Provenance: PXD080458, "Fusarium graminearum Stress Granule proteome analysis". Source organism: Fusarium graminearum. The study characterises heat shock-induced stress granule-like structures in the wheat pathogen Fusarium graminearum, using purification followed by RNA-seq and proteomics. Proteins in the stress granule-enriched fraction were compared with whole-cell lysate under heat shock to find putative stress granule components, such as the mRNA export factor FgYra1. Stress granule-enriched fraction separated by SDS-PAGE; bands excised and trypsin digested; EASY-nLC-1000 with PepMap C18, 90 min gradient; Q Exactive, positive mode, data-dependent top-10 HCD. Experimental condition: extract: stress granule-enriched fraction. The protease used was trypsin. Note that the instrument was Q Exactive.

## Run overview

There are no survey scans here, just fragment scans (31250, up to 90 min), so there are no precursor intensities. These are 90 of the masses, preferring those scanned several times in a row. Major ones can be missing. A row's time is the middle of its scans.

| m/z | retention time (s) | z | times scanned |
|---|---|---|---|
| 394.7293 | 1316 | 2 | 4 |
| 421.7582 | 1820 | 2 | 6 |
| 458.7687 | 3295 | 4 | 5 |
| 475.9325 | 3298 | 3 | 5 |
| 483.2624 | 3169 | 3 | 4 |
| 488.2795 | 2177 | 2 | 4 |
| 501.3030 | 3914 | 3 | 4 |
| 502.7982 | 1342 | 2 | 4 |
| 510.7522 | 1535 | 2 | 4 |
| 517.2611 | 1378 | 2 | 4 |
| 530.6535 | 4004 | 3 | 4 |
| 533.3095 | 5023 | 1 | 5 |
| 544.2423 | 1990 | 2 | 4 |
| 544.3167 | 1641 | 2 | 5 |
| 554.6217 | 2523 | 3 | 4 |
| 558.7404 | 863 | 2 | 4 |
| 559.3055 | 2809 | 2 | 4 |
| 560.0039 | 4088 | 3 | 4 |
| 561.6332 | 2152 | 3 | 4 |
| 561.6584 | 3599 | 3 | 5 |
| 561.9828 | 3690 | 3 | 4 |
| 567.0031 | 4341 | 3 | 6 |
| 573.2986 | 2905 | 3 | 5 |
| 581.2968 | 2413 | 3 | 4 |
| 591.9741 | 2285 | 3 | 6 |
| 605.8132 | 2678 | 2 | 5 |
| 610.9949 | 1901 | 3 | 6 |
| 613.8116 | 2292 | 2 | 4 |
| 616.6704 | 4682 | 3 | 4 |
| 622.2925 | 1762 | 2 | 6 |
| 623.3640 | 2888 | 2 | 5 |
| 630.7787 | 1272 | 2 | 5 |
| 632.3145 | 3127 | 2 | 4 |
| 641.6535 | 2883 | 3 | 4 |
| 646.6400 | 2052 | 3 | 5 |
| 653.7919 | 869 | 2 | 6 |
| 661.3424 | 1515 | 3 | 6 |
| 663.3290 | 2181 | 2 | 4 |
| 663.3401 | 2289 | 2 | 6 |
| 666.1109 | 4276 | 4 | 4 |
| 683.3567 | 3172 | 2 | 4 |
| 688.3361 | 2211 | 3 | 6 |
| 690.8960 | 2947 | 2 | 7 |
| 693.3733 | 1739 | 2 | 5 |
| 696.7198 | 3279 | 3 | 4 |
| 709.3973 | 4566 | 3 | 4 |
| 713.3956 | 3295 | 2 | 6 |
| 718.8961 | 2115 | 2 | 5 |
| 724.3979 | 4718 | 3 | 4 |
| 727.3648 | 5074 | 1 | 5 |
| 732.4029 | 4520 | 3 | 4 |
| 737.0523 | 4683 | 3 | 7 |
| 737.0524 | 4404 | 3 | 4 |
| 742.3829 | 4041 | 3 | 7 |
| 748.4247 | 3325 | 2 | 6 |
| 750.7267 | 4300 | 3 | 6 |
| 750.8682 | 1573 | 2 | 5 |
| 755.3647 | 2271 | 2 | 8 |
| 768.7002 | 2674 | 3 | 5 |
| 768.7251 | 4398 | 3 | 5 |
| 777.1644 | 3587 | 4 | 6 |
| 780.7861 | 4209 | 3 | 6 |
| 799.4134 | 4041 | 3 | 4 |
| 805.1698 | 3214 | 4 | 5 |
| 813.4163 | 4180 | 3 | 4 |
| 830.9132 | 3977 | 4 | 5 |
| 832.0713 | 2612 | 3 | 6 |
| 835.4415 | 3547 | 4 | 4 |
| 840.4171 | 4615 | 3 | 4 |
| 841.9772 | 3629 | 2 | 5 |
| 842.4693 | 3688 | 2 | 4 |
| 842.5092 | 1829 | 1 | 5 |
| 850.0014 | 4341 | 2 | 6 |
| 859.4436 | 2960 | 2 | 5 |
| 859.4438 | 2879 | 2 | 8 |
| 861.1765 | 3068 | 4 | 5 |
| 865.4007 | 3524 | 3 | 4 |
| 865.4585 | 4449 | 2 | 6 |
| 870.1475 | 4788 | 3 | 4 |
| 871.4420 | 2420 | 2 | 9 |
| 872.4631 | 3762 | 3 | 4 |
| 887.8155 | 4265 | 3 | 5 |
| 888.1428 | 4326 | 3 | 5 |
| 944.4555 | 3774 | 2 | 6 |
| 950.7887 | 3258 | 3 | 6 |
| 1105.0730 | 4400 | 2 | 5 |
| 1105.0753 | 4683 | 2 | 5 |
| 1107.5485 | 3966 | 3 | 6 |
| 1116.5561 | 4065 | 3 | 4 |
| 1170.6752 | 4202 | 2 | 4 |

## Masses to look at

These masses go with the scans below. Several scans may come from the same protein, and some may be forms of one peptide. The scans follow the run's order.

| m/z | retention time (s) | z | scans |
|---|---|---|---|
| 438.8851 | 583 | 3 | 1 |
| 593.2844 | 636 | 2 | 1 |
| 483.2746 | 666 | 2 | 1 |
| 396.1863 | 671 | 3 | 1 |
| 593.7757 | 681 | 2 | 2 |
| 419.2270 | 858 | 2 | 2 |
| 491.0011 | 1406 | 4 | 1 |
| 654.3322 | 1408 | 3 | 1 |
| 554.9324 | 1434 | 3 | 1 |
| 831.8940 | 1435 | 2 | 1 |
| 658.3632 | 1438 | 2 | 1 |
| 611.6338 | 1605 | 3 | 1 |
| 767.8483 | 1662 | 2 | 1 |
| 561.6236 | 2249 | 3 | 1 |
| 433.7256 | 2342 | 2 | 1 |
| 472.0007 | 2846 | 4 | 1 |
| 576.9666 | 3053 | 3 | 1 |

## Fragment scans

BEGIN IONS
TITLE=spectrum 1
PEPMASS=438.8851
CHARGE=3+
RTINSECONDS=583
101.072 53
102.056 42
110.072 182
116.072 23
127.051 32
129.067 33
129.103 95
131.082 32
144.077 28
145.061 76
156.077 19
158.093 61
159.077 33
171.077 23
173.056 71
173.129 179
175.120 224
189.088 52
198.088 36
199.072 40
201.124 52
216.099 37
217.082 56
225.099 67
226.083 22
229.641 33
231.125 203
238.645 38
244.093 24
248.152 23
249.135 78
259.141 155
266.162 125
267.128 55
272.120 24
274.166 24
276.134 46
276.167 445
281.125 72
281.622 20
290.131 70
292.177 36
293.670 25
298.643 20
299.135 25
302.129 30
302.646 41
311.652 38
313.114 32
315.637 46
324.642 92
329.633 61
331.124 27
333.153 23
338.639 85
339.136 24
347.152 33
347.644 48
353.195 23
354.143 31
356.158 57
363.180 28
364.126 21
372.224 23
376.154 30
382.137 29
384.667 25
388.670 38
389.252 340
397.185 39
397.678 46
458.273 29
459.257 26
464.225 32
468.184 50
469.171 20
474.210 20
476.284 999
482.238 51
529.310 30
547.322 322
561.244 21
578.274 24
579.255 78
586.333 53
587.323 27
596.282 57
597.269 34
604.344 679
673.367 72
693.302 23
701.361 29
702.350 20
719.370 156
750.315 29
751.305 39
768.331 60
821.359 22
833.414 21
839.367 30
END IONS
Assigned peaks:
175.120 → y1
276.167 → y2
389.252 → y3
476.284 → y4
238.645 → y4 2+
547.322 → y5
274.166 → y5 2+
604.344 → y6
719.370 → y7
833.414 → y8
266.162 → b2
353.195 → b3
482.238 → b4
596.282 → b5
298.643 → b5 2+
356.158 → b6 2+
768.331 → b7
384.667 → b7 2+
839.367 → b8
158.093 → y1-NH3
259.141 → y2-NH3
372.224 → y3-NH3
458.273 → y4-H2O
459.257 → y4-NH3
229.641 → y4-H2O 2+
529.310 → y5-H2O
586.333 → y6-H2O
587.323 → y6-NH3
293.670 → y6-H2O 2+
701.361 → y7-H2O
702.350 → y7-NH3
248.152 → b2-H2O
249.135 → b2-NH3
464.225 → b4-H2O
578.274 → b5-H2O
579.255 → b5-NH3
290.131 → b5-NH3 2+
693.302 → b6-H2O
347.152 → b6-H2O 2+
347.644 → b6-NH3 2+
750.315 → b7-H2O
751.305 → b7-NH3
376.154 → b7-NH3 2+
821.359 → b8-H2O
101.072 → int(GA-CO)
129.067 → int(GA)
131.082 → int(AS-CO)
145.061 → int(N[Deamidated]G-CO)
159.077 → int(AS)
173.056 → int(N[Deamidated]G)
173.129 → int(SI-CO)
189.088 → int(SE-CO)
198.088 → int(GAS-H2O)
199.072 → int(SE-H2O)
201.124 → int(SI)
216.099 → int(GAS)
217.082 → int(SE)
225.099 → int(HS)
226.083 → int(EN-H2O)
244.093 → int(EN)
313.114 → int(SEN-H2O)
331.124 → int(SEN)
354.143 → int(HSE)
468.184 → int(HSEN)
102.056 → E immonium
110.072 → H immonium
Putative peptide: KHSENN[Deamidated]GASITR (0.99)
Source protein: Large ribosomal subunit protein uL3 (FUG_LOCUS356279, A0A2H3FGC8, Gibberella zeae)

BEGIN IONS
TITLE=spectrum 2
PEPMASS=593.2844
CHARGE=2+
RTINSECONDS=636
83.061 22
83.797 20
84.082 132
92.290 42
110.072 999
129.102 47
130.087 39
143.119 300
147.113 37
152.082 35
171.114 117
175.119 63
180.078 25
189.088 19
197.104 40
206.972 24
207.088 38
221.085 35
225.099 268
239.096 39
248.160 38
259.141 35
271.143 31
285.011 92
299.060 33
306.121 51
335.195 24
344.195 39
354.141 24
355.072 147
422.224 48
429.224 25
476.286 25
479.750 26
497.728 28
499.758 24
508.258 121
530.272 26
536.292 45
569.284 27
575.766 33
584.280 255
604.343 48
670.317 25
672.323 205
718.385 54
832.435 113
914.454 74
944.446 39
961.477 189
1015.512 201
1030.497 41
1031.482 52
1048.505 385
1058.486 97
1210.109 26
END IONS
Compared with scan 1, the neutral mass is about 129.08 Da lighter. Shared peaks include that scan's y1, y4 and y6.
Assigned peaks:
175.119 → y1
476.286 → y4
604.343 → y6
718.385 → y7
832.435 → y8
961.477 → y9
1048.505 → y10
225.099 → b2
354.141 → b3
259.141 → y2-NH3
944.446 → y9-NH3
1030.497 → y10-H2O
1031.482 → y10-NH3
207.088 → b2-H2O
197.104 → a2
584.280 → prec-H2O 2+
110.072 → H immonium
Putative peptide: HSENNGASITR (0.99)
Source protein: Large ribosomal subunit protein uL3 (FUG_LOCUS356279, A0A2H3FGC8, Gibberella zeae)

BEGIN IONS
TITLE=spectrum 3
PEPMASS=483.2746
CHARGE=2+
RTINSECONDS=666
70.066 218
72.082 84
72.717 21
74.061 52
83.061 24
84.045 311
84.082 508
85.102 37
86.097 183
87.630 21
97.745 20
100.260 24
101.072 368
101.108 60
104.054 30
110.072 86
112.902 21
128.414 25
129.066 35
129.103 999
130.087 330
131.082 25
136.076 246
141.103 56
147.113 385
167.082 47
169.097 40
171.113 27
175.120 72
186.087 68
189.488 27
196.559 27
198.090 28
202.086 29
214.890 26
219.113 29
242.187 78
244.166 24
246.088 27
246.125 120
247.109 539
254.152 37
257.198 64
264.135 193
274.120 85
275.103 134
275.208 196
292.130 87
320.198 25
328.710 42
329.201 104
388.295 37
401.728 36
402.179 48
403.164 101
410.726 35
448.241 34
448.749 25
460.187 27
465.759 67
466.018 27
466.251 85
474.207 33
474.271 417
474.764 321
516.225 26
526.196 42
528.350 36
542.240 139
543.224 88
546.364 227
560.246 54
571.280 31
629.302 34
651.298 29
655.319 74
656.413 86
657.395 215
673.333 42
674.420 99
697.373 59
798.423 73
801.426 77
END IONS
Assigned peaks:
147.113 → y1
275.208 → y2
388.295 → y3
546.364 → y5
674.420 → y6
292.130 → b2
129.103 → y1-H2O
130.087 → y1-NH3
257.198 → y2-H2O
528.350 → y5-H2O
656.413 → y6-H2O
657.395 → y6-NH3
328.710 → y6-H2O 2+
329.201 → y6-NH3 2+
410.726 → y7-NH3 2+
274.120 → b2-H2O
275.103 → b2-NH3
402.179 → b3-H2O
403.164 → b3-NH3
460.187 → b4-NH3
560.246 → b5-H2O
673.333 → b6-H2O
801.426 → b7-H2O
101.072 → a1
264.135 → a2
474.271 → prec-H2O 2+
474.764 → prec-NH3 2+
186.087 → int(QG)
242.187 → int(LK)
74.061 → T immonium
84.045 → Q-NH3 immonium
84.082 → K-NH3 immonium
86.097 → L/I immonium
101.108 → K immonium
136.076 → Y immonium
Putative peptide: QYQGTLKK (0.99)
Source protein: Large ribosomal subunit protein uL3 (FUG_LOCUS356279, A0A2H3FGC8, Gibberella zeae)

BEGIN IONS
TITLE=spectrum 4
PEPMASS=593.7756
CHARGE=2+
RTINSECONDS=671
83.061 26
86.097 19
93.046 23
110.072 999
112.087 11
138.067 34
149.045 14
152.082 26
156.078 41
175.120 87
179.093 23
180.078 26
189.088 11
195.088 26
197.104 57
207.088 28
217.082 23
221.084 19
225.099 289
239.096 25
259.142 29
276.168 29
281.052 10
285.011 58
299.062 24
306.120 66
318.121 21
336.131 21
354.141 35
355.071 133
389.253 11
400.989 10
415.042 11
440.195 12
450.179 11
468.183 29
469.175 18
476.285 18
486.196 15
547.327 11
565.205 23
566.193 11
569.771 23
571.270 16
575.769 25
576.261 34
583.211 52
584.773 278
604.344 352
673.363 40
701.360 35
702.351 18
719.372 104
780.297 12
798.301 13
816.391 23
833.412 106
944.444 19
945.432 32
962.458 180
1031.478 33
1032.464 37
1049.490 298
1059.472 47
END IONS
Compared with scan 2, the neutral mass is about 0.98 Da heavier. Recurring here: scan 2's b2, b3, y1, y4 and y6. Shifted by that mass: that scan's y7 to 719.372, y8 to 833.412, y9 to 962.458, y10 to 1049.490.
Assigned peaks:
175.120 → y1
276.168 → y2
389.253 → y3
476.285 → y4
547.327 → y5
604.344 → y6
719.372 → y7
833.412 → y8
962.458 → y9
1049.490 → y10
225.099 → b2
354.141 → b3
468.183 → b4
583.211 → b5
798.301 → b8
259.142 → y2-NH3
701.360 → y7-H2O
702.351 → y7-NH3
816.391 → y8-NH3
944.444 → y9-H2O
945.432 → y9-NH3
1031.478 → y10-H2O
1032.464 → y10-NH3
207.088 → b2-H2O
336.131 → b3-H2O
450.179 → b4-H2O
565.205 → b5-H2O
566.193 → b5-NH3
780.297 → b8-H2O
197.104 → a2
584.773 → prec-H2O 2+
189.088 → int(SE-CO)
217.082 → int(SE)
86.097 → L/I immonium
110.072 → H immonium
112.087 → R-NH3 immonium
Putative peptide: HSENN[Deamidated]GASITR (0.99)
Source protein: Large ribosomal subunit protein uL3 (FUG_LOCUS356279, A0A2H3FGC8, Gibberella zeae)

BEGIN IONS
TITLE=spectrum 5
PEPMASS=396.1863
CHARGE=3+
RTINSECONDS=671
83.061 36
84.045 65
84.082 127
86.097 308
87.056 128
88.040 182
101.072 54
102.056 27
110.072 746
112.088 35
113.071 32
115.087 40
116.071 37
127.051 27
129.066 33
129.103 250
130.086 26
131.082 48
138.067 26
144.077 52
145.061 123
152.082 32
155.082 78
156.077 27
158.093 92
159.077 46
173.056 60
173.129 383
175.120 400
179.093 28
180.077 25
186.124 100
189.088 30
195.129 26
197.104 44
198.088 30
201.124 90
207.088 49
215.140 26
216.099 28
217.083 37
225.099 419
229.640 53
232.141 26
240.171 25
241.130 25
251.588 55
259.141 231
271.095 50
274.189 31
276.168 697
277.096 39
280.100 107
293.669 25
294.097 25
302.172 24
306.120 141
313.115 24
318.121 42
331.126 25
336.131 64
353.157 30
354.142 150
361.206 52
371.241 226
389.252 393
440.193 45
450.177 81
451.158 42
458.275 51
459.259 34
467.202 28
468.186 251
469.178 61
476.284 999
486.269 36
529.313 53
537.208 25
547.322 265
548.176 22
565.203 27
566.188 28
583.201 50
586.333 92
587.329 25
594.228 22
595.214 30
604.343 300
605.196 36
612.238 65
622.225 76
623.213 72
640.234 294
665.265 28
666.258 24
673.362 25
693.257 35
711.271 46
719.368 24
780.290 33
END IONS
Same neutral mass as scan 4, in a different charge state and at about the same time. The peaks in common include scan 4's b4, y1, y2, y3, y4, y5, y6 and y7.
Assigned peaks:
175.120 → y1
276.168 → y2
389.252 → y3
195.129 → y3 2+
476.284 → y4
547.322 → y5
604.343 → y6
719.368 → y7
225.099 → b2
354.142 → b3
468.186 → b4
640.234 → b6
711.271 → b7
158.093 → y1-NH3
259.141 → y2-NH3
371.241 → y3-H2O
186.124 → y3-H2O 2+
458.275 → y4-H2O
459.259 → y4-NH3
229.640 → y4-H2O 2+
529.313 → y5-H2O
586.333 → y6-H2O
293.669 → y6-H2O 2+
207.088 → b2-H2O
336.131 → b3-H2O
450.177 → b4-H2O
451.158 → b4-NH3
565.203 → b5-H2O
566.188 → b5-NH3
622.225 → b6-H2O
623.213 → b6-NH3
693.257 → b7-H2O
780.290 → b8-H2O
197.104 → a2
440.193 → a4
612.238 → a6
101.072 → int(GA-CO)
129.066 → int(GA)
131.082 → int(AS-CO)
145.061 → int(N[Deamidated]G-CO)
159.077 → int(AS)
173.056 → int(N[Deamidated]G)
173.129 → int(SI-CO)
189.088 → int(SE-CO)
198.088 → int(GAS-H2O)
201.124 → int(SI)
215.140 → int(IT)
216.099 → int(GAS)
217.083 → int(SE)
302.172 → int(SIT)
313.115 → int(SEN-H2O)
331.126 → int(SEN)
84.045 → E-H2O immonium
86.097 → L/I immonium
87.056 → N immonium
102.056 → E immonium
110.072 → H immonium
112.088 → R-NH3 immonium
Putative peptide: HSENN[Deamidated]GASITR (0.98)
Source protein: Large ribosomal subunit protein uL3 (FUG_LOCUS356279, A0A2H3FGC8, Gibberella zeae)

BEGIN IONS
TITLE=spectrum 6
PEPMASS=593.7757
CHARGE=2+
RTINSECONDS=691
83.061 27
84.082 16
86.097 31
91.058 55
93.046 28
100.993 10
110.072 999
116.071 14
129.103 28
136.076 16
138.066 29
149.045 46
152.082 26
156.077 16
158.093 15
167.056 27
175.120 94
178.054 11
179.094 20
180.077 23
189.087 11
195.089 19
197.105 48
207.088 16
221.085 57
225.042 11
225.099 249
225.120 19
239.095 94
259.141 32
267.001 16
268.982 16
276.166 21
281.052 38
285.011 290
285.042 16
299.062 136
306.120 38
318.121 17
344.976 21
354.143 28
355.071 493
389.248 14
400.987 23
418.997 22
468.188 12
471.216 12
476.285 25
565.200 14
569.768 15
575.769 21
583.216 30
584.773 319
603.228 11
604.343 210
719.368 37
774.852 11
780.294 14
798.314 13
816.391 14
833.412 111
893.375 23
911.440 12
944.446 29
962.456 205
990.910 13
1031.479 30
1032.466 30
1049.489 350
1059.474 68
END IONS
Same precursor as scan 4 and at about the same time. Shared peaks include scan 4's y2, y3, y4, y6, y7, y8, y9 and y10.
Assigned peaks:
175.120 → y1
276.166 → y2
389.248 → y3
476.285 → y4
604.343 → y6
719.368 → y7
833.412 → y8
962.456 → y9
1049.489 → y10
225.099 → b2
354.143 → b3
468.188 → b4
583.216 → b5
798.314 → b8
158.093 → y1-NH3
259.141 → y2-NH3
816.391 → y8-NH3
944.446 → y9-H2O
1031.479 → y10-H2O
1032.466 → y10-NH3
207.088 → b2-H2O
565.200 → b5-H2O
780.294 → b8-H2O
893.375 → b9-H2O
197.105 → a2
584.773 → prec-H2O 2+
86.097 → L/I immonium
110.072 → H immonium
Putative peptide: HSENN[Deamidated]GASITR (0.99)
Source protein: Large ribosomal subunit protein uL3 (FUG_LOCUS356279, A0A2H3FGC8, Gibberella zeae)

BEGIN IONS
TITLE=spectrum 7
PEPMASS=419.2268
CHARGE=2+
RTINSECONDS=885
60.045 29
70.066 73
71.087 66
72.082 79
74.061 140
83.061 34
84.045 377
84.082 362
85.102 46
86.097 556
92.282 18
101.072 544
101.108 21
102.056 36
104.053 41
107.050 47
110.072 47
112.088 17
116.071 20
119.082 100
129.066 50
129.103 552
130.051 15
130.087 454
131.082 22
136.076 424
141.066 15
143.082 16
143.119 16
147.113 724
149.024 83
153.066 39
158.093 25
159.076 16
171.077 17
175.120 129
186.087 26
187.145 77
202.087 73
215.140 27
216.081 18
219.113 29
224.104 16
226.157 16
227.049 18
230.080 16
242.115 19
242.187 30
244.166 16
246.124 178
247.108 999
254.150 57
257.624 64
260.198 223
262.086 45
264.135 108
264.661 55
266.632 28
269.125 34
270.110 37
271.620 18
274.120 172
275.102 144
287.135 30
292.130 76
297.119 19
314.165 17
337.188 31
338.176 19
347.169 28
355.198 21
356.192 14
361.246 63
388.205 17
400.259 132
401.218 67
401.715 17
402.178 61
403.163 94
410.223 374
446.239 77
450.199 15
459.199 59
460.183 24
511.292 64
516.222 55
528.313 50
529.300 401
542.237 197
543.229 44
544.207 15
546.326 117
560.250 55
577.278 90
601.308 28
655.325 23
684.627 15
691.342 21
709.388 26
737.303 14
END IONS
Compared with scan 3, this peptide measures about 128.10 Da lighter. The peaks in common include that scan's b2 and y1. Moved by the same mass: scan 3's y3 to 260.198 (y2 here), y6 to 546.326 (y5 here).
Assigned peaks:
147.113 → y1
260.198 → y2
361.246 → y3
546.326 → y5
709.388 → y6
355.198 → y6 2+
292.130 → b2
691.342 → b6
129.103 → y1-H2O
130.087 → y1-NH3
242.187 → y2-H2O
400.259 → y4-H2O
528.313 → y5-H2O
529.300 → y5-NH3
264.661 → y5-H2O 2+
274.120 → b2-H2O
275.102 → b2-NH3
402.178 → b3-H2O
403.163 → b3-NH3
459.199 → b4-H2O
460.183 → b4-NH3
560.250 → b5-H2O
101.072 → a1
264.135 → a2
410.223 → prec-H2O 2+
131.082 → int(GT-CO)
141.066 → int(GT-H2O)
158.093 → int(QG-CO)
159.076 → int(GT)
186.087 → int(QG)
187.145 → int(TL-CO)
215.140 → int(TL)
269.125 → int(QGT-H2O)
287.135 → int(QGT)
450.199 → int(YQGT)
74.061 → T immonium
84.045 → Q-NH3 immonium
84.082 → K-NH3 immonium
86.097 → L/I immonium
101.108 → K immonium
136.076 → Y immonium
Putative peptide: QYQGTLK (0.99)
Source protein: Large ribosomal subunit protein uL3 (FUG_LOCUS356279, A0A2H3FGC8, Gibberella zeae)

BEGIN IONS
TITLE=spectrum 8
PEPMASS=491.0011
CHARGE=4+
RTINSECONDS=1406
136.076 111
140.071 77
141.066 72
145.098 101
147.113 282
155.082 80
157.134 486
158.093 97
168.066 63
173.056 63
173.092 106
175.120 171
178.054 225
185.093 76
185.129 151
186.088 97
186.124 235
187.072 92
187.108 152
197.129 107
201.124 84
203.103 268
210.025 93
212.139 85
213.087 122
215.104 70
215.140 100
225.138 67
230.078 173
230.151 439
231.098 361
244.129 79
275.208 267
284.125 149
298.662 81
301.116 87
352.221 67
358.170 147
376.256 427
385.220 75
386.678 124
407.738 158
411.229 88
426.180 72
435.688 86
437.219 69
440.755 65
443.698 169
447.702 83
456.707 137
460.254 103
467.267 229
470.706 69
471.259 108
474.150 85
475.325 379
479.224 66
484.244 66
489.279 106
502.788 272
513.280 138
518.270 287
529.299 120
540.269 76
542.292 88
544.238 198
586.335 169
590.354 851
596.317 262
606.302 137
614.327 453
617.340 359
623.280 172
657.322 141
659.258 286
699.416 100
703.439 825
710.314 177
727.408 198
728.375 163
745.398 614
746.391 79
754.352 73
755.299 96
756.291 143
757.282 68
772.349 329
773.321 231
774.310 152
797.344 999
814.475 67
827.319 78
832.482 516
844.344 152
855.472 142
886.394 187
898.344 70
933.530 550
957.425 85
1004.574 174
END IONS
Assigned peaks:
147.113 → y1
275.208 → y2
376.256 → y3
475.325 → y4
590.354 → y5
703.439 → y6
352.221 → y6 2+
832.482 → y7
933.530 → y8
467.267 → y8 2+
1004.574 → y9
502.788 → y9 2+
471.259 → b5
542.292 → b6
657.322 → b7
772.349 → b8
386.678 → b8 2+
886.394 → b9
443.698 → b9 2+
957.425 → b10
479.224 → b10 2+
814.475 → y7-H2O
407.738 → y7-H2O 2+
529.299 → y10-H2O 2+
470.706 → b10-NH3 2+
244.129 → int(AAT)
301.116 → int(DNA)
Putative peptide: IGKGDADDNAATEIDVTKK (0.99)
Source protein: Large ribosomal subunit protein uL3 (FUG_LOCUS356279, A0A2H3FGC8, Gibberella zeae)

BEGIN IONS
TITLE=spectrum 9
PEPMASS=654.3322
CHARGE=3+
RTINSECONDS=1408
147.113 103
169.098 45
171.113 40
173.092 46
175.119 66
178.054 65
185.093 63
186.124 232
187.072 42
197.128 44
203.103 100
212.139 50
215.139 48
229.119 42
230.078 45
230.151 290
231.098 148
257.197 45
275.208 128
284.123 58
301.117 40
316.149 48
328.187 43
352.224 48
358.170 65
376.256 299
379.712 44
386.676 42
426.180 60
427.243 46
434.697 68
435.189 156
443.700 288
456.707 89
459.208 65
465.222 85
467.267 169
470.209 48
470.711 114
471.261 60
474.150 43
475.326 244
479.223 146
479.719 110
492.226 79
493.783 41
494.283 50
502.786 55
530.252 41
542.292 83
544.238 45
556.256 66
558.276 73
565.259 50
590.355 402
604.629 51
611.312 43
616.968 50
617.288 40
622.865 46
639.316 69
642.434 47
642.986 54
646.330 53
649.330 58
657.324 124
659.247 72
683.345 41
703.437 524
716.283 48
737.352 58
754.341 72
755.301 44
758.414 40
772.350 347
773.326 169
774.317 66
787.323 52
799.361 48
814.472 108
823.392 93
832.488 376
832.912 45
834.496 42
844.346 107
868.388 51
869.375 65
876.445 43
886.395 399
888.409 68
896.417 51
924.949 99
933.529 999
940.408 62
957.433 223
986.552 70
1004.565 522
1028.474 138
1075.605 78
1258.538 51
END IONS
Same neutral mass as scan 8, at another charge and at about the same time. Shared peaks include scan 8's y5, y6, y6 2+, y7, y8, y8 2+, y9 and y9 2+.
Assigned peaks:
147.113 → y1
275.208 → y2
376.256 → y3
475.326 → y4
590.355 → y5
703.437 → y6
352.224 → y6 2+
832.488 → y7
933.529 → y8
467.267 → y8 2+
1004.565 → y9
502.786 → y9 2+
1075.605 → y10
171.113 → b2
471.261 → b5
542.292 → b6
657.324 → b7
772.350 → b8
386.676 → b8 2+
886.395 → b9
443.700 → b9 2+
957.433 → b10
479.223 → b10 2+
1028.474 → b11
565.259 → b12 2+
257.197 → y2-H2O
814.472 → y7-H2O
986.552 → y9-H2O
493.783 → y9-H2O 2+
737.352 → y14-NH3 2+
823.392 → y16-NH3 2+
639.316 → b7-H2O
754.341 → b8-H2O
868.388 → b9-H2O
869.375 → b9-NH3
434.697 → b9-H2O 2+
435.189 → b9-NH3 2+
940.408 → b10-NH3
470.209 → b10-H2O 2+
470.711 → b10-NH3 2+
556.256 → b12-H2O 2+
173.092 → int(AT)
186.124 → int(GK)
187.072 → int(DA)
203.103 → int(TE-CO)
212.139 → int(TK-H2O)
229.119 → int(ID)
230.078 → int(DN)
230.151 → int(TK)
231.098 → int(TE)
301.117 → int(DNA)
316.149 → int(DVT)
328.187 → int(IDV)
358.170 → int(GKGD)
459.208 → int(TEID)
494.283 → y9-H2O 2+ M+1
Putative peptide: IGKGDADDNAATEIDVTKK (0.99)
Source protein: Large ribosomal subunit protein uL3 (FUG_LOCUS356279, A0A2H3FGC8, Gibberella zeae)

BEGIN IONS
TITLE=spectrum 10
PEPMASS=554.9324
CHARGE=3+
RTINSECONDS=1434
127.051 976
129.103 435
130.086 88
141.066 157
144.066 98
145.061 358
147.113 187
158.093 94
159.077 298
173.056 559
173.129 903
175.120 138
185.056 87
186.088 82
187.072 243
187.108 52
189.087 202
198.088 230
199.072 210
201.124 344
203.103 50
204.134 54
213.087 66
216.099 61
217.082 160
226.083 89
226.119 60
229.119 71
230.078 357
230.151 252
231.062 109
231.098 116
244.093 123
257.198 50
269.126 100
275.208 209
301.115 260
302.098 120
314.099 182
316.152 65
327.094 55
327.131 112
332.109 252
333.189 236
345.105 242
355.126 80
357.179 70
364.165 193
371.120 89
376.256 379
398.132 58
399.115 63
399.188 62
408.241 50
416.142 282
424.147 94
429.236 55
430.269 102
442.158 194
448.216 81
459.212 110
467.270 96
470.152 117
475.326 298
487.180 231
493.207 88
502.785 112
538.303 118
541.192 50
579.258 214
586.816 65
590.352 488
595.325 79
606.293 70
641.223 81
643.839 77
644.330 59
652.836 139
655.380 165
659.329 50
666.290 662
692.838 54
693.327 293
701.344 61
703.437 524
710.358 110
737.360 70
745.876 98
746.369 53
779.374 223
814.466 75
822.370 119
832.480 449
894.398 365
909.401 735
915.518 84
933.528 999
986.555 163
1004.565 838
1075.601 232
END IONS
Against scan 9, the neutral mass is about 298.20 Da lighter. The peaks in common include that scan's y5, y6, y7, y8, y8 2+, y9, y9 2+ and y10. Shifted by that mass: scan 9's b5 to 173.056 (b2 here), b6 to 244.093 (b3 here).
Assigned peaks:
147.113 → y1
275.208 → y2
376.256 → y3
475.326 → y4
590.352 → y5
703.437 → y6
832.480 → y7
933.528 → y8
467.270 → y8 2+
1004.565 → y9
502.785 → y9 2+
1075.601 → y10
538.303 → y10 2+
595.325 → y11 2+
652.836 → y12 2+
710.358 → y13 2+
745.876 → y14 2+
173.056 → b2
244.093 → b3
129.103 → y1-H2O
130.086 → y1-NH3
257.198 → y2-H2O
814.466 → y7-H2O
915.518 → y8-H2O
986.555 → y9-H2O
586.816 → y11-NH3 2+
643.839 → y12-H2O 2+
644.330 → y12-NH3 2+
701.344 → y13-H2O 2+
737.360 → y14-NH3 2+
226.083 → b3-H2O
641.223 → b7-H2O
145.061 → a2
216.099 → a3
301.115 → int(DNA)
302.098 → int(DAD)
316.152 → int(DVT)
345.105 → int(DDN)
416.142 → int(ADDN)
429.236 → int(IDVT)
459.212 → int(TEID)
Putative peptide: GDADDNAATEIDVTKK (0.99)
Source protein: Large ribosomal subunit protein uL3 (FUG_LOCUS356279, A0A2H3FGC8, Gibberella zeae)
Apparently also in the isolation window: DTDLSMDGTR, 2+, precursor 555.74. Ions: y1 175.120, b2 217.082, b3 332.109, y3 333.189, y4 448.216, y5 579.258, y6 666.290, y7 779.374, y8 894.398

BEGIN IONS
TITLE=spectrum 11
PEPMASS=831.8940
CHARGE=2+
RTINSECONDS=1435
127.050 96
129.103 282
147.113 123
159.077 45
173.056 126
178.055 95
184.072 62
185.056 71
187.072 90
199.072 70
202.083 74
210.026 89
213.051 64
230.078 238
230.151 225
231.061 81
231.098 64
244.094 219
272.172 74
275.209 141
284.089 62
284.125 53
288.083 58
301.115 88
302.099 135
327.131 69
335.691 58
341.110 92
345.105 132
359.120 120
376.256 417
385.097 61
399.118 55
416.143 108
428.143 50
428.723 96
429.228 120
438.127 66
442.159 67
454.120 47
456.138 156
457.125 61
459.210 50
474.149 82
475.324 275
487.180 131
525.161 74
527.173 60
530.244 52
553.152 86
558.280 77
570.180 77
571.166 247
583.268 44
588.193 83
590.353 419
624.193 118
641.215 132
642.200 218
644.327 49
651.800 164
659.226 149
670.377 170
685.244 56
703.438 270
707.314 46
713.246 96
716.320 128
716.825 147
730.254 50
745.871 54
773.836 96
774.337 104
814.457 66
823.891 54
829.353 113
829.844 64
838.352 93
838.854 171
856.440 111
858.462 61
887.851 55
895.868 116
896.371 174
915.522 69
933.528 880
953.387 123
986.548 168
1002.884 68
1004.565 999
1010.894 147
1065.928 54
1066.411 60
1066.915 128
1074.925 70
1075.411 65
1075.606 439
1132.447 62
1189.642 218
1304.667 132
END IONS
Same neutral mass as scan 10, in a different charge state and at about the same time. Recurring here: scan 10's y3, y4, y5, y6, y8, y9, y10 and y14 2+.
Assigned peaks:
147.113 → y1
275.209 → y2
376.256 → y3
475.324 → y4
590.353 → y5
703.438 → y6
933.528 → y8
1004.565 → y9
1075.606 → y10
1189.642 → y11
1304.667 → y12
745.871 → y14 2+
173.056 → b2
244.094 → b3
359.120 → b4
474.149 → b5
588.193 → b6
659.226 → b7
129.103 → y1-H2O
915.522 → y8-H2O
986.548 → y9-H2O
644.327 → y12-NH3 2+
341.110 → b4-H2O
456.138 → b5-H2O
570.180 → b6-H2O
571.166 → b6-NH3
641.215 → b7-H2O
642.200 → b7-NH3
713.246 → b8-NH3
159.077 → int(DA-CO)
187.072 → int(DA)
202.083 → int(DN-CO)
230.078 → int(DN)
230.151 → int(TK)
231.061 → int(DD)
231.098 → int(TE)
301.115 → int(DNA)
302.099 → int(DAD)
345.105 → int(DDN)
416.143 → int(ADDN)
459.210 → int(TEID)
Putative peptide: GDADDNAATEIDVTKK (0.99)
Source protein: Large ribosomal subunit protein uL3 (FUG_LOCUS356279, A0A2H3FGC8, Gibberella zeae)

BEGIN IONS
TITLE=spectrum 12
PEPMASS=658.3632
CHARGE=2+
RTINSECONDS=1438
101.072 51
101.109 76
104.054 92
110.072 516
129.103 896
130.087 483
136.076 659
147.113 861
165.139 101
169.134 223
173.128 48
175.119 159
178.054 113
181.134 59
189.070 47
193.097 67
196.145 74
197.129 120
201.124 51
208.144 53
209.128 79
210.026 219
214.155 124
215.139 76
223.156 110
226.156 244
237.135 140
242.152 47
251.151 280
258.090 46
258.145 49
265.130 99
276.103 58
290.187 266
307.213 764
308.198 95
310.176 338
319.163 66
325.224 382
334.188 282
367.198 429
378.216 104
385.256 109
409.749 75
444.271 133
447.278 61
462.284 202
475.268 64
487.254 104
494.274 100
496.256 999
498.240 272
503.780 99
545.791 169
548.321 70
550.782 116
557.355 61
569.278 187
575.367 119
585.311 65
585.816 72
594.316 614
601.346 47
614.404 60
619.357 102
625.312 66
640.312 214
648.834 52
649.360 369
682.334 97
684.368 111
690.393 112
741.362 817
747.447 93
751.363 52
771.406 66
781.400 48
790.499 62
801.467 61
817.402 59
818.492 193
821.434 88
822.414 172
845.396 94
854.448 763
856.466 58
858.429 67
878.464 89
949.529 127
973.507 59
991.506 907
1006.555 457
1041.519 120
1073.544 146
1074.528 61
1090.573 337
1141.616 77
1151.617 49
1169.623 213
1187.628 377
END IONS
Assigned peaks:
147.113 → y1
310.176 → y2
367.198 → y3
498.240 → y4
569.278 → y5
640.312 → y6
741.362 → y7
854.448 → y8
991.506 → y9
496.256 → y9 2+
1090.573 → y10
545.791 → y10 2+
1187.628 → y11
594.316 → y11 2+
226.156 → b2
325.224 → b3
462.284 → b4
575.367 → b5
747.447 → b7
818.492 → b8
409.749 → b8 2+
949.529 → b9
475.268 → b9 2+
1006.555 → b10
503.780 → b10 2+
1169.623 → b11
585.311 → b11 2+
129.103 → y1-H2O
130.087 → y1-NH3
487.254 → y9-H2O 2+
1073.544 → y10-NH3
208.144 → b2-H2O
209.128 → b2-NH3
307.213 → b3-H2O
308.198 → b3-NH3
444.271 → b4-H2O
557.355 → b5-H2O
801.467 → b8-NH3
1151.617 → b11-H2O
101.109 → a1
790.499 → a8
1141.616 → a11
649.360 → prec-H2O 2+
169.134 → int(PV-CO)
189.070 → int(MG)
197.129 → int(PV)
215.139 → int(LT)
223.156 → int(HL-CO)
237.135 → int(VH)
251.151 → int(HL)
334.188 → int(PVH)
548.321 → int(PVHLT)
619.357 → int(PVHLTA)
104.054 → M immonium
110.072 → H immonium
136.076 → Y immonium
585.816 → b11 2+ M+1
Putative peptide: KPVHLTAAMGYK (0.99)
Source protein: Large ribosomal subunit protein uL3 (FUG_LOCUS356279, A0A2H3FGC8, Gibberella zeae)

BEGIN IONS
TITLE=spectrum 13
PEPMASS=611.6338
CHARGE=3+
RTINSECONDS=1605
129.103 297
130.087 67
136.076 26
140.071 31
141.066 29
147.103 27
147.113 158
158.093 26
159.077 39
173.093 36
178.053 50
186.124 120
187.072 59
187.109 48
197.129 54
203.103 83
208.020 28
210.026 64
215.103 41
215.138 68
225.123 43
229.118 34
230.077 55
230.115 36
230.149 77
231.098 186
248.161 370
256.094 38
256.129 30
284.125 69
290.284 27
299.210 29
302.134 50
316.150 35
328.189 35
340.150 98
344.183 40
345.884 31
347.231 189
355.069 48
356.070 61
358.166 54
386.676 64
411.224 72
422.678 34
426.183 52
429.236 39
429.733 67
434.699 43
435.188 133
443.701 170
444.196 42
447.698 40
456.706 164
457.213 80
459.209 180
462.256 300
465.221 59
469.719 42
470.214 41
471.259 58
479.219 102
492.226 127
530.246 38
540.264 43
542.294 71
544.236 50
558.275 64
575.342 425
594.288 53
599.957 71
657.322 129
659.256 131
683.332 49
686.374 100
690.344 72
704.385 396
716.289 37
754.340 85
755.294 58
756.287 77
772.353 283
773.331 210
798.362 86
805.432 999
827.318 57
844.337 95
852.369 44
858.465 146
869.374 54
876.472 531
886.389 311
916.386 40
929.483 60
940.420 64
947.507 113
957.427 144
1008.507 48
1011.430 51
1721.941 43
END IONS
Relative to scan 9, this peptide measures about 128.10 Da lighter. Shared peaks include that scan's b7, b8, b8 2+, b9, b9 2+, b10, b10 2+ and y1. Moved by the same mass: that scan's y3 to 248.161 (y2 here), y4 to 347.231 (y3 here), y5 to 462.256 (y4 here), y6 to 575.342 (y5 here), y7 to 704.385 (y6 here).
Assigned peaks:
147.113 → y1
248.161 → y2
347.231 → y3
462.256 → y4
575.342 → y5
704.385 → y6
805.432 → y7
876.472 → y8
947.507 → y9
299.210 → b3
471.259 → b5
542.294 → b6
657.322 → b7
772.353 → b8
386.676 → b8 2+
886.389 → b9
443.701 → b9 2+
957.427 → b10
479.219 → b10 2+
129.103 → y1-H2O
130.087 → y1-NH3
230.149 → y2-H2O
686.374 → y6-H2O
344.183 → y6-NH3 2+
858.465 → y8-H2O
429.733 → y8-H2O 2+
929.483 → y9-H2O
754.340 → b8-H2O
869.374 → b9-NH3
434.699 → b9-H2O 2+
435.188 → b9-NH3 2+
470.214 → b10-H2O 2+
1011.430 → b11-NH3
159.077 → int(DA-CO)
173.093 → int(AT)
186.124 → int(GK)
187.072 → int(DA)
187.109 → int(DV-CO)
203.103 → int(TE-CO)
215.103 → int(DV)
229.118 → int(ID)
230.077 → int(DN)
231.098 → int(TE)
284.125 → int(ATE-H2O)
302.134 → int(ATE)
316.150 → int(DVT)
328.189 → int(IDV)
429.236 → int(IDVT)
459.209 → int(TEID)
Putative peptide: IGKGDADDNAATEIDVTK (0.99)
Source protein: Large ribosomal subunit protein uL3 (FUG_LOCUS356279, A0A2H3FGC8, Gibberella zeae)

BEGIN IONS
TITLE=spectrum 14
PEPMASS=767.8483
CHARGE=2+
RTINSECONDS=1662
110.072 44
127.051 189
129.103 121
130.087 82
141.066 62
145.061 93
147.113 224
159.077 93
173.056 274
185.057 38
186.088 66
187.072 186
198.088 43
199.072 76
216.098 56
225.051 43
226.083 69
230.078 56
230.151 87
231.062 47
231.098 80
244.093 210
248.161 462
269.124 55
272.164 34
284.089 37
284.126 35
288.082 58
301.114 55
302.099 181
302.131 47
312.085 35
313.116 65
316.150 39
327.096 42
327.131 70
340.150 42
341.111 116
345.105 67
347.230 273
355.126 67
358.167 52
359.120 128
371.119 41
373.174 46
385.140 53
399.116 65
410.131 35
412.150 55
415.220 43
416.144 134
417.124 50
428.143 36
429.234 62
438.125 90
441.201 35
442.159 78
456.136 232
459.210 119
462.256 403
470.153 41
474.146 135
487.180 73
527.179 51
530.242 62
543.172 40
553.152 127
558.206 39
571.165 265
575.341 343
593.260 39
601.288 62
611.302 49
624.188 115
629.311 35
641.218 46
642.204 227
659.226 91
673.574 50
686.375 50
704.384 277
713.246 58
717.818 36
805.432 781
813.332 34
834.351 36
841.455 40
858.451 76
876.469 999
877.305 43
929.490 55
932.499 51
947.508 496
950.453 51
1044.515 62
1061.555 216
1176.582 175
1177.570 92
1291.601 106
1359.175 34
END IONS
Compared with scan 11, this peptide measures about 128.09 Da lighter. Shared peaks include that scan's b2, b3, b4, b5, b7 and y1. Moved by the same mass: scan 11's y3 to 248.161 (y2 here), y4 to 347.230 (y3 here), y5 to 462.256 (y4 here), y6 to 575.341 (y5 here), y8 to 805.432 (y7 here).
Assigned peaks:
147.113 → y1
248.161 → y2
347.230 → y3
462.256 → y4
575.341 → y5
704.384 → y6
805.432 → y7
876.469 → y8
947.508 → y9
1061.555 → y10
1176.582 → y11
1291.601 → y12
173.056 → b2
244.093 → b3
359.120 → b4
474.146 → b5
659.226 → b7
129.103 → y1-H2O
130.087 → y1-NH3
230.151 → y2-H2O
686.375 → y6-H2O
858.451 → y8-H2O
929.490 → y9-H2O
1044.515 → y10-NH3
226.083 → b3-H2O
341.111 → b4-H2O
456.136 → b5-H2O
571.165 → b6-NH3
641.218 → b7-H2O
642.204 → b7-NH3
145.061 → a2
216.098 → a3
159.077 → int(DA-CO)
186.088 → int(NA)
187.072 → int(DA)
230.078 → int(DN)
231.062 → int(DD)
231.098 → int(TE)
301.114 → int(DNA)
302.099 → int(DAD)
316.150 → int(DVT)
345.105 → int(DDN)
373.174 → int(AATE)
415.220 → int(ATEI)
416.144 → int(ADDN)
417.124 → int(DADD)
429.234 → int(IDVT)
459.210 → int(TEID)
Putative peptide: GDADDNAATEIDVTK (0.99)
Source protein: Large ribosomal subunit protein uL3 (FUG_LOCUS356279, A0A2H3FGC8, Gibberella zeae)

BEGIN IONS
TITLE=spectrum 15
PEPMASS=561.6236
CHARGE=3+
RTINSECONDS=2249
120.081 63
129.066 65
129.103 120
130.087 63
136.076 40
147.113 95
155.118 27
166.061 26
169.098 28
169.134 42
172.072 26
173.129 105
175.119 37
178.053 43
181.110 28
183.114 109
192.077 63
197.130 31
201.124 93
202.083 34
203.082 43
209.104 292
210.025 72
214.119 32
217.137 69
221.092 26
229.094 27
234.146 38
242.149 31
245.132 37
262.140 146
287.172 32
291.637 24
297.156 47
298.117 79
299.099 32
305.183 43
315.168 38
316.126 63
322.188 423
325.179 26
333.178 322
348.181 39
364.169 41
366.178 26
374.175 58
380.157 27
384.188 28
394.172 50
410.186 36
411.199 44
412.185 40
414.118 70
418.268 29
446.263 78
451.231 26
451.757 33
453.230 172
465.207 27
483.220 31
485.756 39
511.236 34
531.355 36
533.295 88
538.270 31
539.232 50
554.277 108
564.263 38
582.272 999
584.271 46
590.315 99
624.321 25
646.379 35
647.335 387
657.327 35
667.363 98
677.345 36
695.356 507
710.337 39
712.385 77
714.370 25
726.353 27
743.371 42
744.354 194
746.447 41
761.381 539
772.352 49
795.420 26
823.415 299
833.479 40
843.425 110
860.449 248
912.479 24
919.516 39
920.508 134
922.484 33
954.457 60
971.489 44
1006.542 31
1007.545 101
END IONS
Assigned peaks:
147.113 → y1
262.140 → y2
333.178 → y3
446.263 → y4
533.295 → y5
590.315 → y6
647.335 → y7
761.381 → y8
860.449 → y9
209.104 → b2
322.188 → b3
453.230 → b4
582.272 → b5
291.637 → b5 2+
695.356 → b6
348.181 → b6 2+
823.415 → b7
922.484 → b8
129.103 → y1-H2O
130.087 → y1-NH3
315.168 → y3-H2O
743.371 → y8-H2O
744.354 → y8-NH3
843.425 → y9-NH3
971.489 → y10-NH3
485.756 → y10-H2O 2+
564.263 → b5-H2O
677.345 → b6-H2O
538.270 → b10-H2O 2+
181.110 → a2
554.277 → a5
667.363 → a6
795.420 → a7
172.072 → int(NG)
173.129 → int(SI-CO)
183.114 → int(SI-H2O)
201.124 → int(SI)
202.083 → int(GGS)
214.119 → int(VN)
217.137 → int(LM-CO)
229.094 → int(NGG)
242.149 → int(IQ)
245.132 → int(LM)
316.126 → int(NGGS)
374.175 → int(LME)
511.236 → int(HLME)
Putative peptide: AHLMEIQVNGGSIADK (0.99)
Source protein: Large ribosomal subunit protein uL3 (FUG_LOCUS356279, A0A2H3FGC8, Gibberella zeae)

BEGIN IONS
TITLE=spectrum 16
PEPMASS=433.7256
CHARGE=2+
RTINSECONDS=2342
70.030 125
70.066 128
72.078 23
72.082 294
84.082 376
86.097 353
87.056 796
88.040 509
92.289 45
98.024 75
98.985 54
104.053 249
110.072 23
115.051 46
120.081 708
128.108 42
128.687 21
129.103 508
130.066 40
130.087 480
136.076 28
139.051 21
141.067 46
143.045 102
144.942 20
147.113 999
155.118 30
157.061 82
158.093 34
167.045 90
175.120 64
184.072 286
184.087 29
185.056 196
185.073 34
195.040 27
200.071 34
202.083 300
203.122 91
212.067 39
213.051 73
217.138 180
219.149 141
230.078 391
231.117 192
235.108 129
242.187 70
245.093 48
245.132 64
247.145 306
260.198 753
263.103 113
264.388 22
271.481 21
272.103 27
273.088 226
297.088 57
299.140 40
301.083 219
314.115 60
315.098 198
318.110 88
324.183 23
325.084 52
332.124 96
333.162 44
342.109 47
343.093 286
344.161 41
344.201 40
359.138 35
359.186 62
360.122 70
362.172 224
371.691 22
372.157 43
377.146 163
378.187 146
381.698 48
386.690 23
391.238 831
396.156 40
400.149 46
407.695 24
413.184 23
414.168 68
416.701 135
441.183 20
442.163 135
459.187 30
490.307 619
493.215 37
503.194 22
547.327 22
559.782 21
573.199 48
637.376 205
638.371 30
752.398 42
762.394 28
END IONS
Assigned peaks:
147.113 → y1
260.198 → y2
391.238 → y3
490.307 → y4
637.376 → y5
752.398 → y6
230.078 → b2
377.146 → b3
129.103 → y1-H2O
130.087 → y1-NH3
242.187 → y2-H2O
212.067 → b2-H2O
213.051 → b2-NH3
359.138 → b3-H2O
360.122 → b3-NH3
459.187 → b4-NH3
87.056 → a1
202.083 → a2
203.122 → int(VM-CO)
217.138 → int(ML-CO)
219.149 → int(FV-CO)
231.117 → int(VM)
235.108 → int(DF-CO)
245.132 → int(ML)
247.145 → int(FV)
263.103 → int(DF)
344.201 → int(VML)
362.172 → int(DFV)
378.187 → int(FVM)
493.215 → int(DFVM)
72.082 → V immonium
84.082 → K-NH3 immonium
86.097 → L/I immonium
88.040 → D immonium
104.053 → M immonium
120.081 → F immonium
Putative peptide: NDFVMLK (0.99)
Source protein: Large ribosomal subunit protein uL3 (FUG_LOCUS356279, A0A2H3FGC8, Gibberella zeae)

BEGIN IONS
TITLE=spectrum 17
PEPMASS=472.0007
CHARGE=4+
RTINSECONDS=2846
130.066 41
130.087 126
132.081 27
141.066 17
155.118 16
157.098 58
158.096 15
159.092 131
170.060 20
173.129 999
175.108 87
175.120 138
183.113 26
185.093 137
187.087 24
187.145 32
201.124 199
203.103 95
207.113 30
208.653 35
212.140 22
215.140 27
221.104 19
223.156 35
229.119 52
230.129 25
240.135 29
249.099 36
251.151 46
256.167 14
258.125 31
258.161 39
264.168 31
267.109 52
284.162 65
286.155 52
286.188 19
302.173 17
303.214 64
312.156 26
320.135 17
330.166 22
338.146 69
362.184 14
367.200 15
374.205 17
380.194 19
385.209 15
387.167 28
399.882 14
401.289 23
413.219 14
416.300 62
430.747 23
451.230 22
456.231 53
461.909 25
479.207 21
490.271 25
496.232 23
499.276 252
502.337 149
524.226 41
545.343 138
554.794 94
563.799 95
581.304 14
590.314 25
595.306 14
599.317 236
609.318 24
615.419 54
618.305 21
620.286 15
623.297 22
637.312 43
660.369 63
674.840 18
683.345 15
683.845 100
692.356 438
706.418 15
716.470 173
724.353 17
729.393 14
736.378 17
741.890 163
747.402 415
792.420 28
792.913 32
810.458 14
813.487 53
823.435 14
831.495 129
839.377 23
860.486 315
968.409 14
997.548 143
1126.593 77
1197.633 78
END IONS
Assigned peaks:
175.120 → y1
303.214 → y2
416.300 → y3
208.653 → y3 2+
545.343 → y4
660.369 → y5
747.402 → y6
374.205 → y6 2+
860.486 → y7
430.747 → y7 2+
997.548 → y8
499.276 → y8 2+
1126.593 → y9
563.799 → y9 2+
1197.633 → y10
599.317 → y10 2+
399.882 → y10 3+
692.356 → y11 2+
461.909 → y11 3+
741.890 → y12 2+
792.420 → y13 2+
201.124 → b2
302.173 → b3
286.188 → y2-NH3
264.168 → y4-H2O 2+
729.393 → y6-H2O
490.271 → y8-H2O 2+
554.794 → y9-H2O 2+
590.314 → y10-H2O 2+
683.345 → y11-H2O 2+
683.845 → y11-NH3 2+
183.113 → b2-H2O
284.162 → b3-H2O
385.209 → b4-H2O
173.129 → a2
175.108 → int(TT-CO)
185.093 → int(TT-H2O)
187.145 → int(LT-CO)
203.103 → int(TT)
215.140 → int(LT)
223.156 → int(HL-CO)
230.129 → int(WA-CO)
249.099 → int(EH-H2O)
251.151 → int(HL)
258.125 → int(WA)
258.161 → int(VW-CO)
267.109 → int(EH)
286.155 → int(VW)
320.135 → int(AEH-H2O)
338.146 → int(AEH)
362.184 → int(EHL-H2O)
380.194 → int(EHL)
387.167 → int(WAE)
451.230 → int(AEHL)
524.226 → int(WAEH)
159.092 → W immonium
Putative peptide: SLTTVWAEHLSDEIKR (0.99)
Source protein: Large ribosomal subunit protein uL3 (FUG_LOCUS356279, A0A2H3FGC8, Gibberella zeae)

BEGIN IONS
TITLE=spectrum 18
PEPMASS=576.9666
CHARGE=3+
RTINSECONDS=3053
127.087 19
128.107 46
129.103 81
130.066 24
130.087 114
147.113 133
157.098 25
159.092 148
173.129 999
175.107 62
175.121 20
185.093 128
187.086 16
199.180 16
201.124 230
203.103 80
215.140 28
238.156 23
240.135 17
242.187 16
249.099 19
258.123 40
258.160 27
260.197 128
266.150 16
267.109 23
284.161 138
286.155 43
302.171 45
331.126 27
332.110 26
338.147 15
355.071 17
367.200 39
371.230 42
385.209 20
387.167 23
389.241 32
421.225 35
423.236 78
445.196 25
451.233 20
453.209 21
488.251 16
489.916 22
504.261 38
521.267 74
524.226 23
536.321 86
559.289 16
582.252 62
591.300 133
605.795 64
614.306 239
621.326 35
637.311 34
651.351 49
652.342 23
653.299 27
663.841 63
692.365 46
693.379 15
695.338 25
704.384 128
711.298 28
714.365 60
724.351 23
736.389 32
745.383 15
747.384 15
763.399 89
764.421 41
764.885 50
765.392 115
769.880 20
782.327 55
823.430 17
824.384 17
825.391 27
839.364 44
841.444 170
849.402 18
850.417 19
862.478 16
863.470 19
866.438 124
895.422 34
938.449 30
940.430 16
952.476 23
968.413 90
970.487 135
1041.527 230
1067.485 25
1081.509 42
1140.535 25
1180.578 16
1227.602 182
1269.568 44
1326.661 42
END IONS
Against scan 17, this peptide measures about 156.10 Da lighter. Shared peaks include scan 17's b2 and b3. Shifted by that mass: that scan's y2 to 147.113 (y1 here), y3 to 260.197 (y2 here), y4 to 389.241 (y3 here), y6 to 591.300 (y5 here), y7 to 704.384 (y6 here).
Assigned peaks:
147.113 → y1
260.197 → y2
389.241 → y3
591.300 → y5
704.384 → y6
841.444 → y7
421.225 → y7 2+
970.487 → y8
1041.527 → y9
521.267 → y9 2+
1227.602 → y10
614.306 → y10 2+
1326.661 → y11
663.841 → y11 2+
714.365 → y12 2+
764.885 → y13 2+
201.124 → b2
302.171 → b3
129.103 → y1-H2O
130.087 → y1-NH3
242.187 → y2-H2O
371.230 → y3-H2O
823.430 → y7-H2O
952.476 → y8-H2O
605.795 → y10-NH3 2+
284.161 → b3-H2O
385.209 → b4-H2O
173.129 → a2
175.107 → int(TT-CO)
185.093 → int(TT-H2O)
203.103 → int(TT)
215.140 → int(LT)
249.099 → int(EH-H2O)
258.123 → int(WA)
258.160 → int(VW-CO)
267.109 → int(EH)
286.155 → int(VW)
332.110 → int(SDE)
338.147 → int(AEH)
387.167 → int(WAE)
445.196 → int(LSDE)
451.233 → int(AEHL)
453.209 → int(HLSD)
488.251 → int(TTVW)
524.226 → int(WAEH)
159.092 → W immonium
Putative peptide: SLTTVWAEHLSDEIK (0.99)
Source protein: Large ribosomal subunit protein uL3 (FUG_LOCUS356279, A0A2H3FGC8, Gibberella zeae)

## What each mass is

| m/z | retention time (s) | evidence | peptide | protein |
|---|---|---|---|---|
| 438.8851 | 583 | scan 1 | KHSENN[Deamidated]GASITR | Large ribosomal subunit protein uL3 (A0A2H3FGC8) |
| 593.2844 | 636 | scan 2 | HSENNGASITR | Large ribosomal subunit protein uL3 (A0A2H3FGC8) |
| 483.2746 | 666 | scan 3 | QYQGTLKK | Large ribosomal subunit protein uL3 (A0A2H3FGC8) |
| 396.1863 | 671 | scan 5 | HSENN[Deamidated]GASITR | Large ribosomal subunit protein uL3 (A0A2H3FGC8) |
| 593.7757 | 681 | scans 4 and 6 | HSENN[Deamidated]GASITR | Large ribosomal subunit protein uL3 (A0A2H3FGC8) |
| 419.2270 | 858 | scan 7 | QYQGTLK | Large ribosomal subunit protein uL3 (A0A2H3FGC8) |
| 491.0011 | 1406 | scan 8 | IGKGDADDNAATEIDVTKK | Large ribosomal subunit protein uL3 (A0A2H3FGC8) |
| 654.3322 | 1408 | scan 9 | IGKGDADDNAATEIDVTKK | Large ribosomal subunit protein uL3 (A0A2H3FGC8) |
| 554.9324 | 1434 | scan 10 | GDADDNAATEIDVTKK | Large ribosomal subunit protein uL3 (A0A2H3FGC8) |
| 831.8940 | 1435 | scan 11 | GDADDNAATEIDVTKK | Large ribosomal subunit protein uL3 (A0A2H3FGC8) |
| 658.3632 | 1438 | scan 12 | KPVHLTAAMGYK | Large ribosomal subunit protein uL3 (A0A2H3FGC8) |
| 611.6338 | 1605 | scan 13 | IGKGDADDNAATEIDVTK | Large ribosomal subunit protein uL3 (A0A2H3FGC8) |
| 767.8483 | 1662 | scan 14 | GDADDNAATEIDVTK | Large ribosomal subunit protein uL3 (A0A2H3FGC8) |
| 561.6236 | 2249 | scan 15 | AHLMEIQVNGGSIADK | Large ribosomal subunit protein uL3 (A0A2H3FGC8) |
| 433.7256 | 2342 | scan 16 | NDFVMLK | Large ribosomal subunit protein uL3 (A0A2H3FGC8) |
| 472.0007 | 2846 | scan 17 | SLTTVWAEHLSDEIKR | Large ribosomal subunit protein uL3 (A0A2H3FGC8) |
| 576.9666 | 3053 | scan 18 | SLTTVWAEHLSDEIK | Large ribosomal subunit protein uL3 (A0A2H3FGC8) |

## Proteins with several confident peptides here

- Scans 1, 2, 3, 4, 5, 6, 7, 8, 9, 10, 11, 12, 13, 14, 15, 16, 17 and 18: 13 peptides of Large ribosomal subunit protein uL3 (FUG_LOCUS356279, A0A2H3FGC8, Gibberella zeae). These scans cover residues 39-50, 101-116, 136-147, 177-192, 286-304, 320-326 and 379-386 of its 391 residues.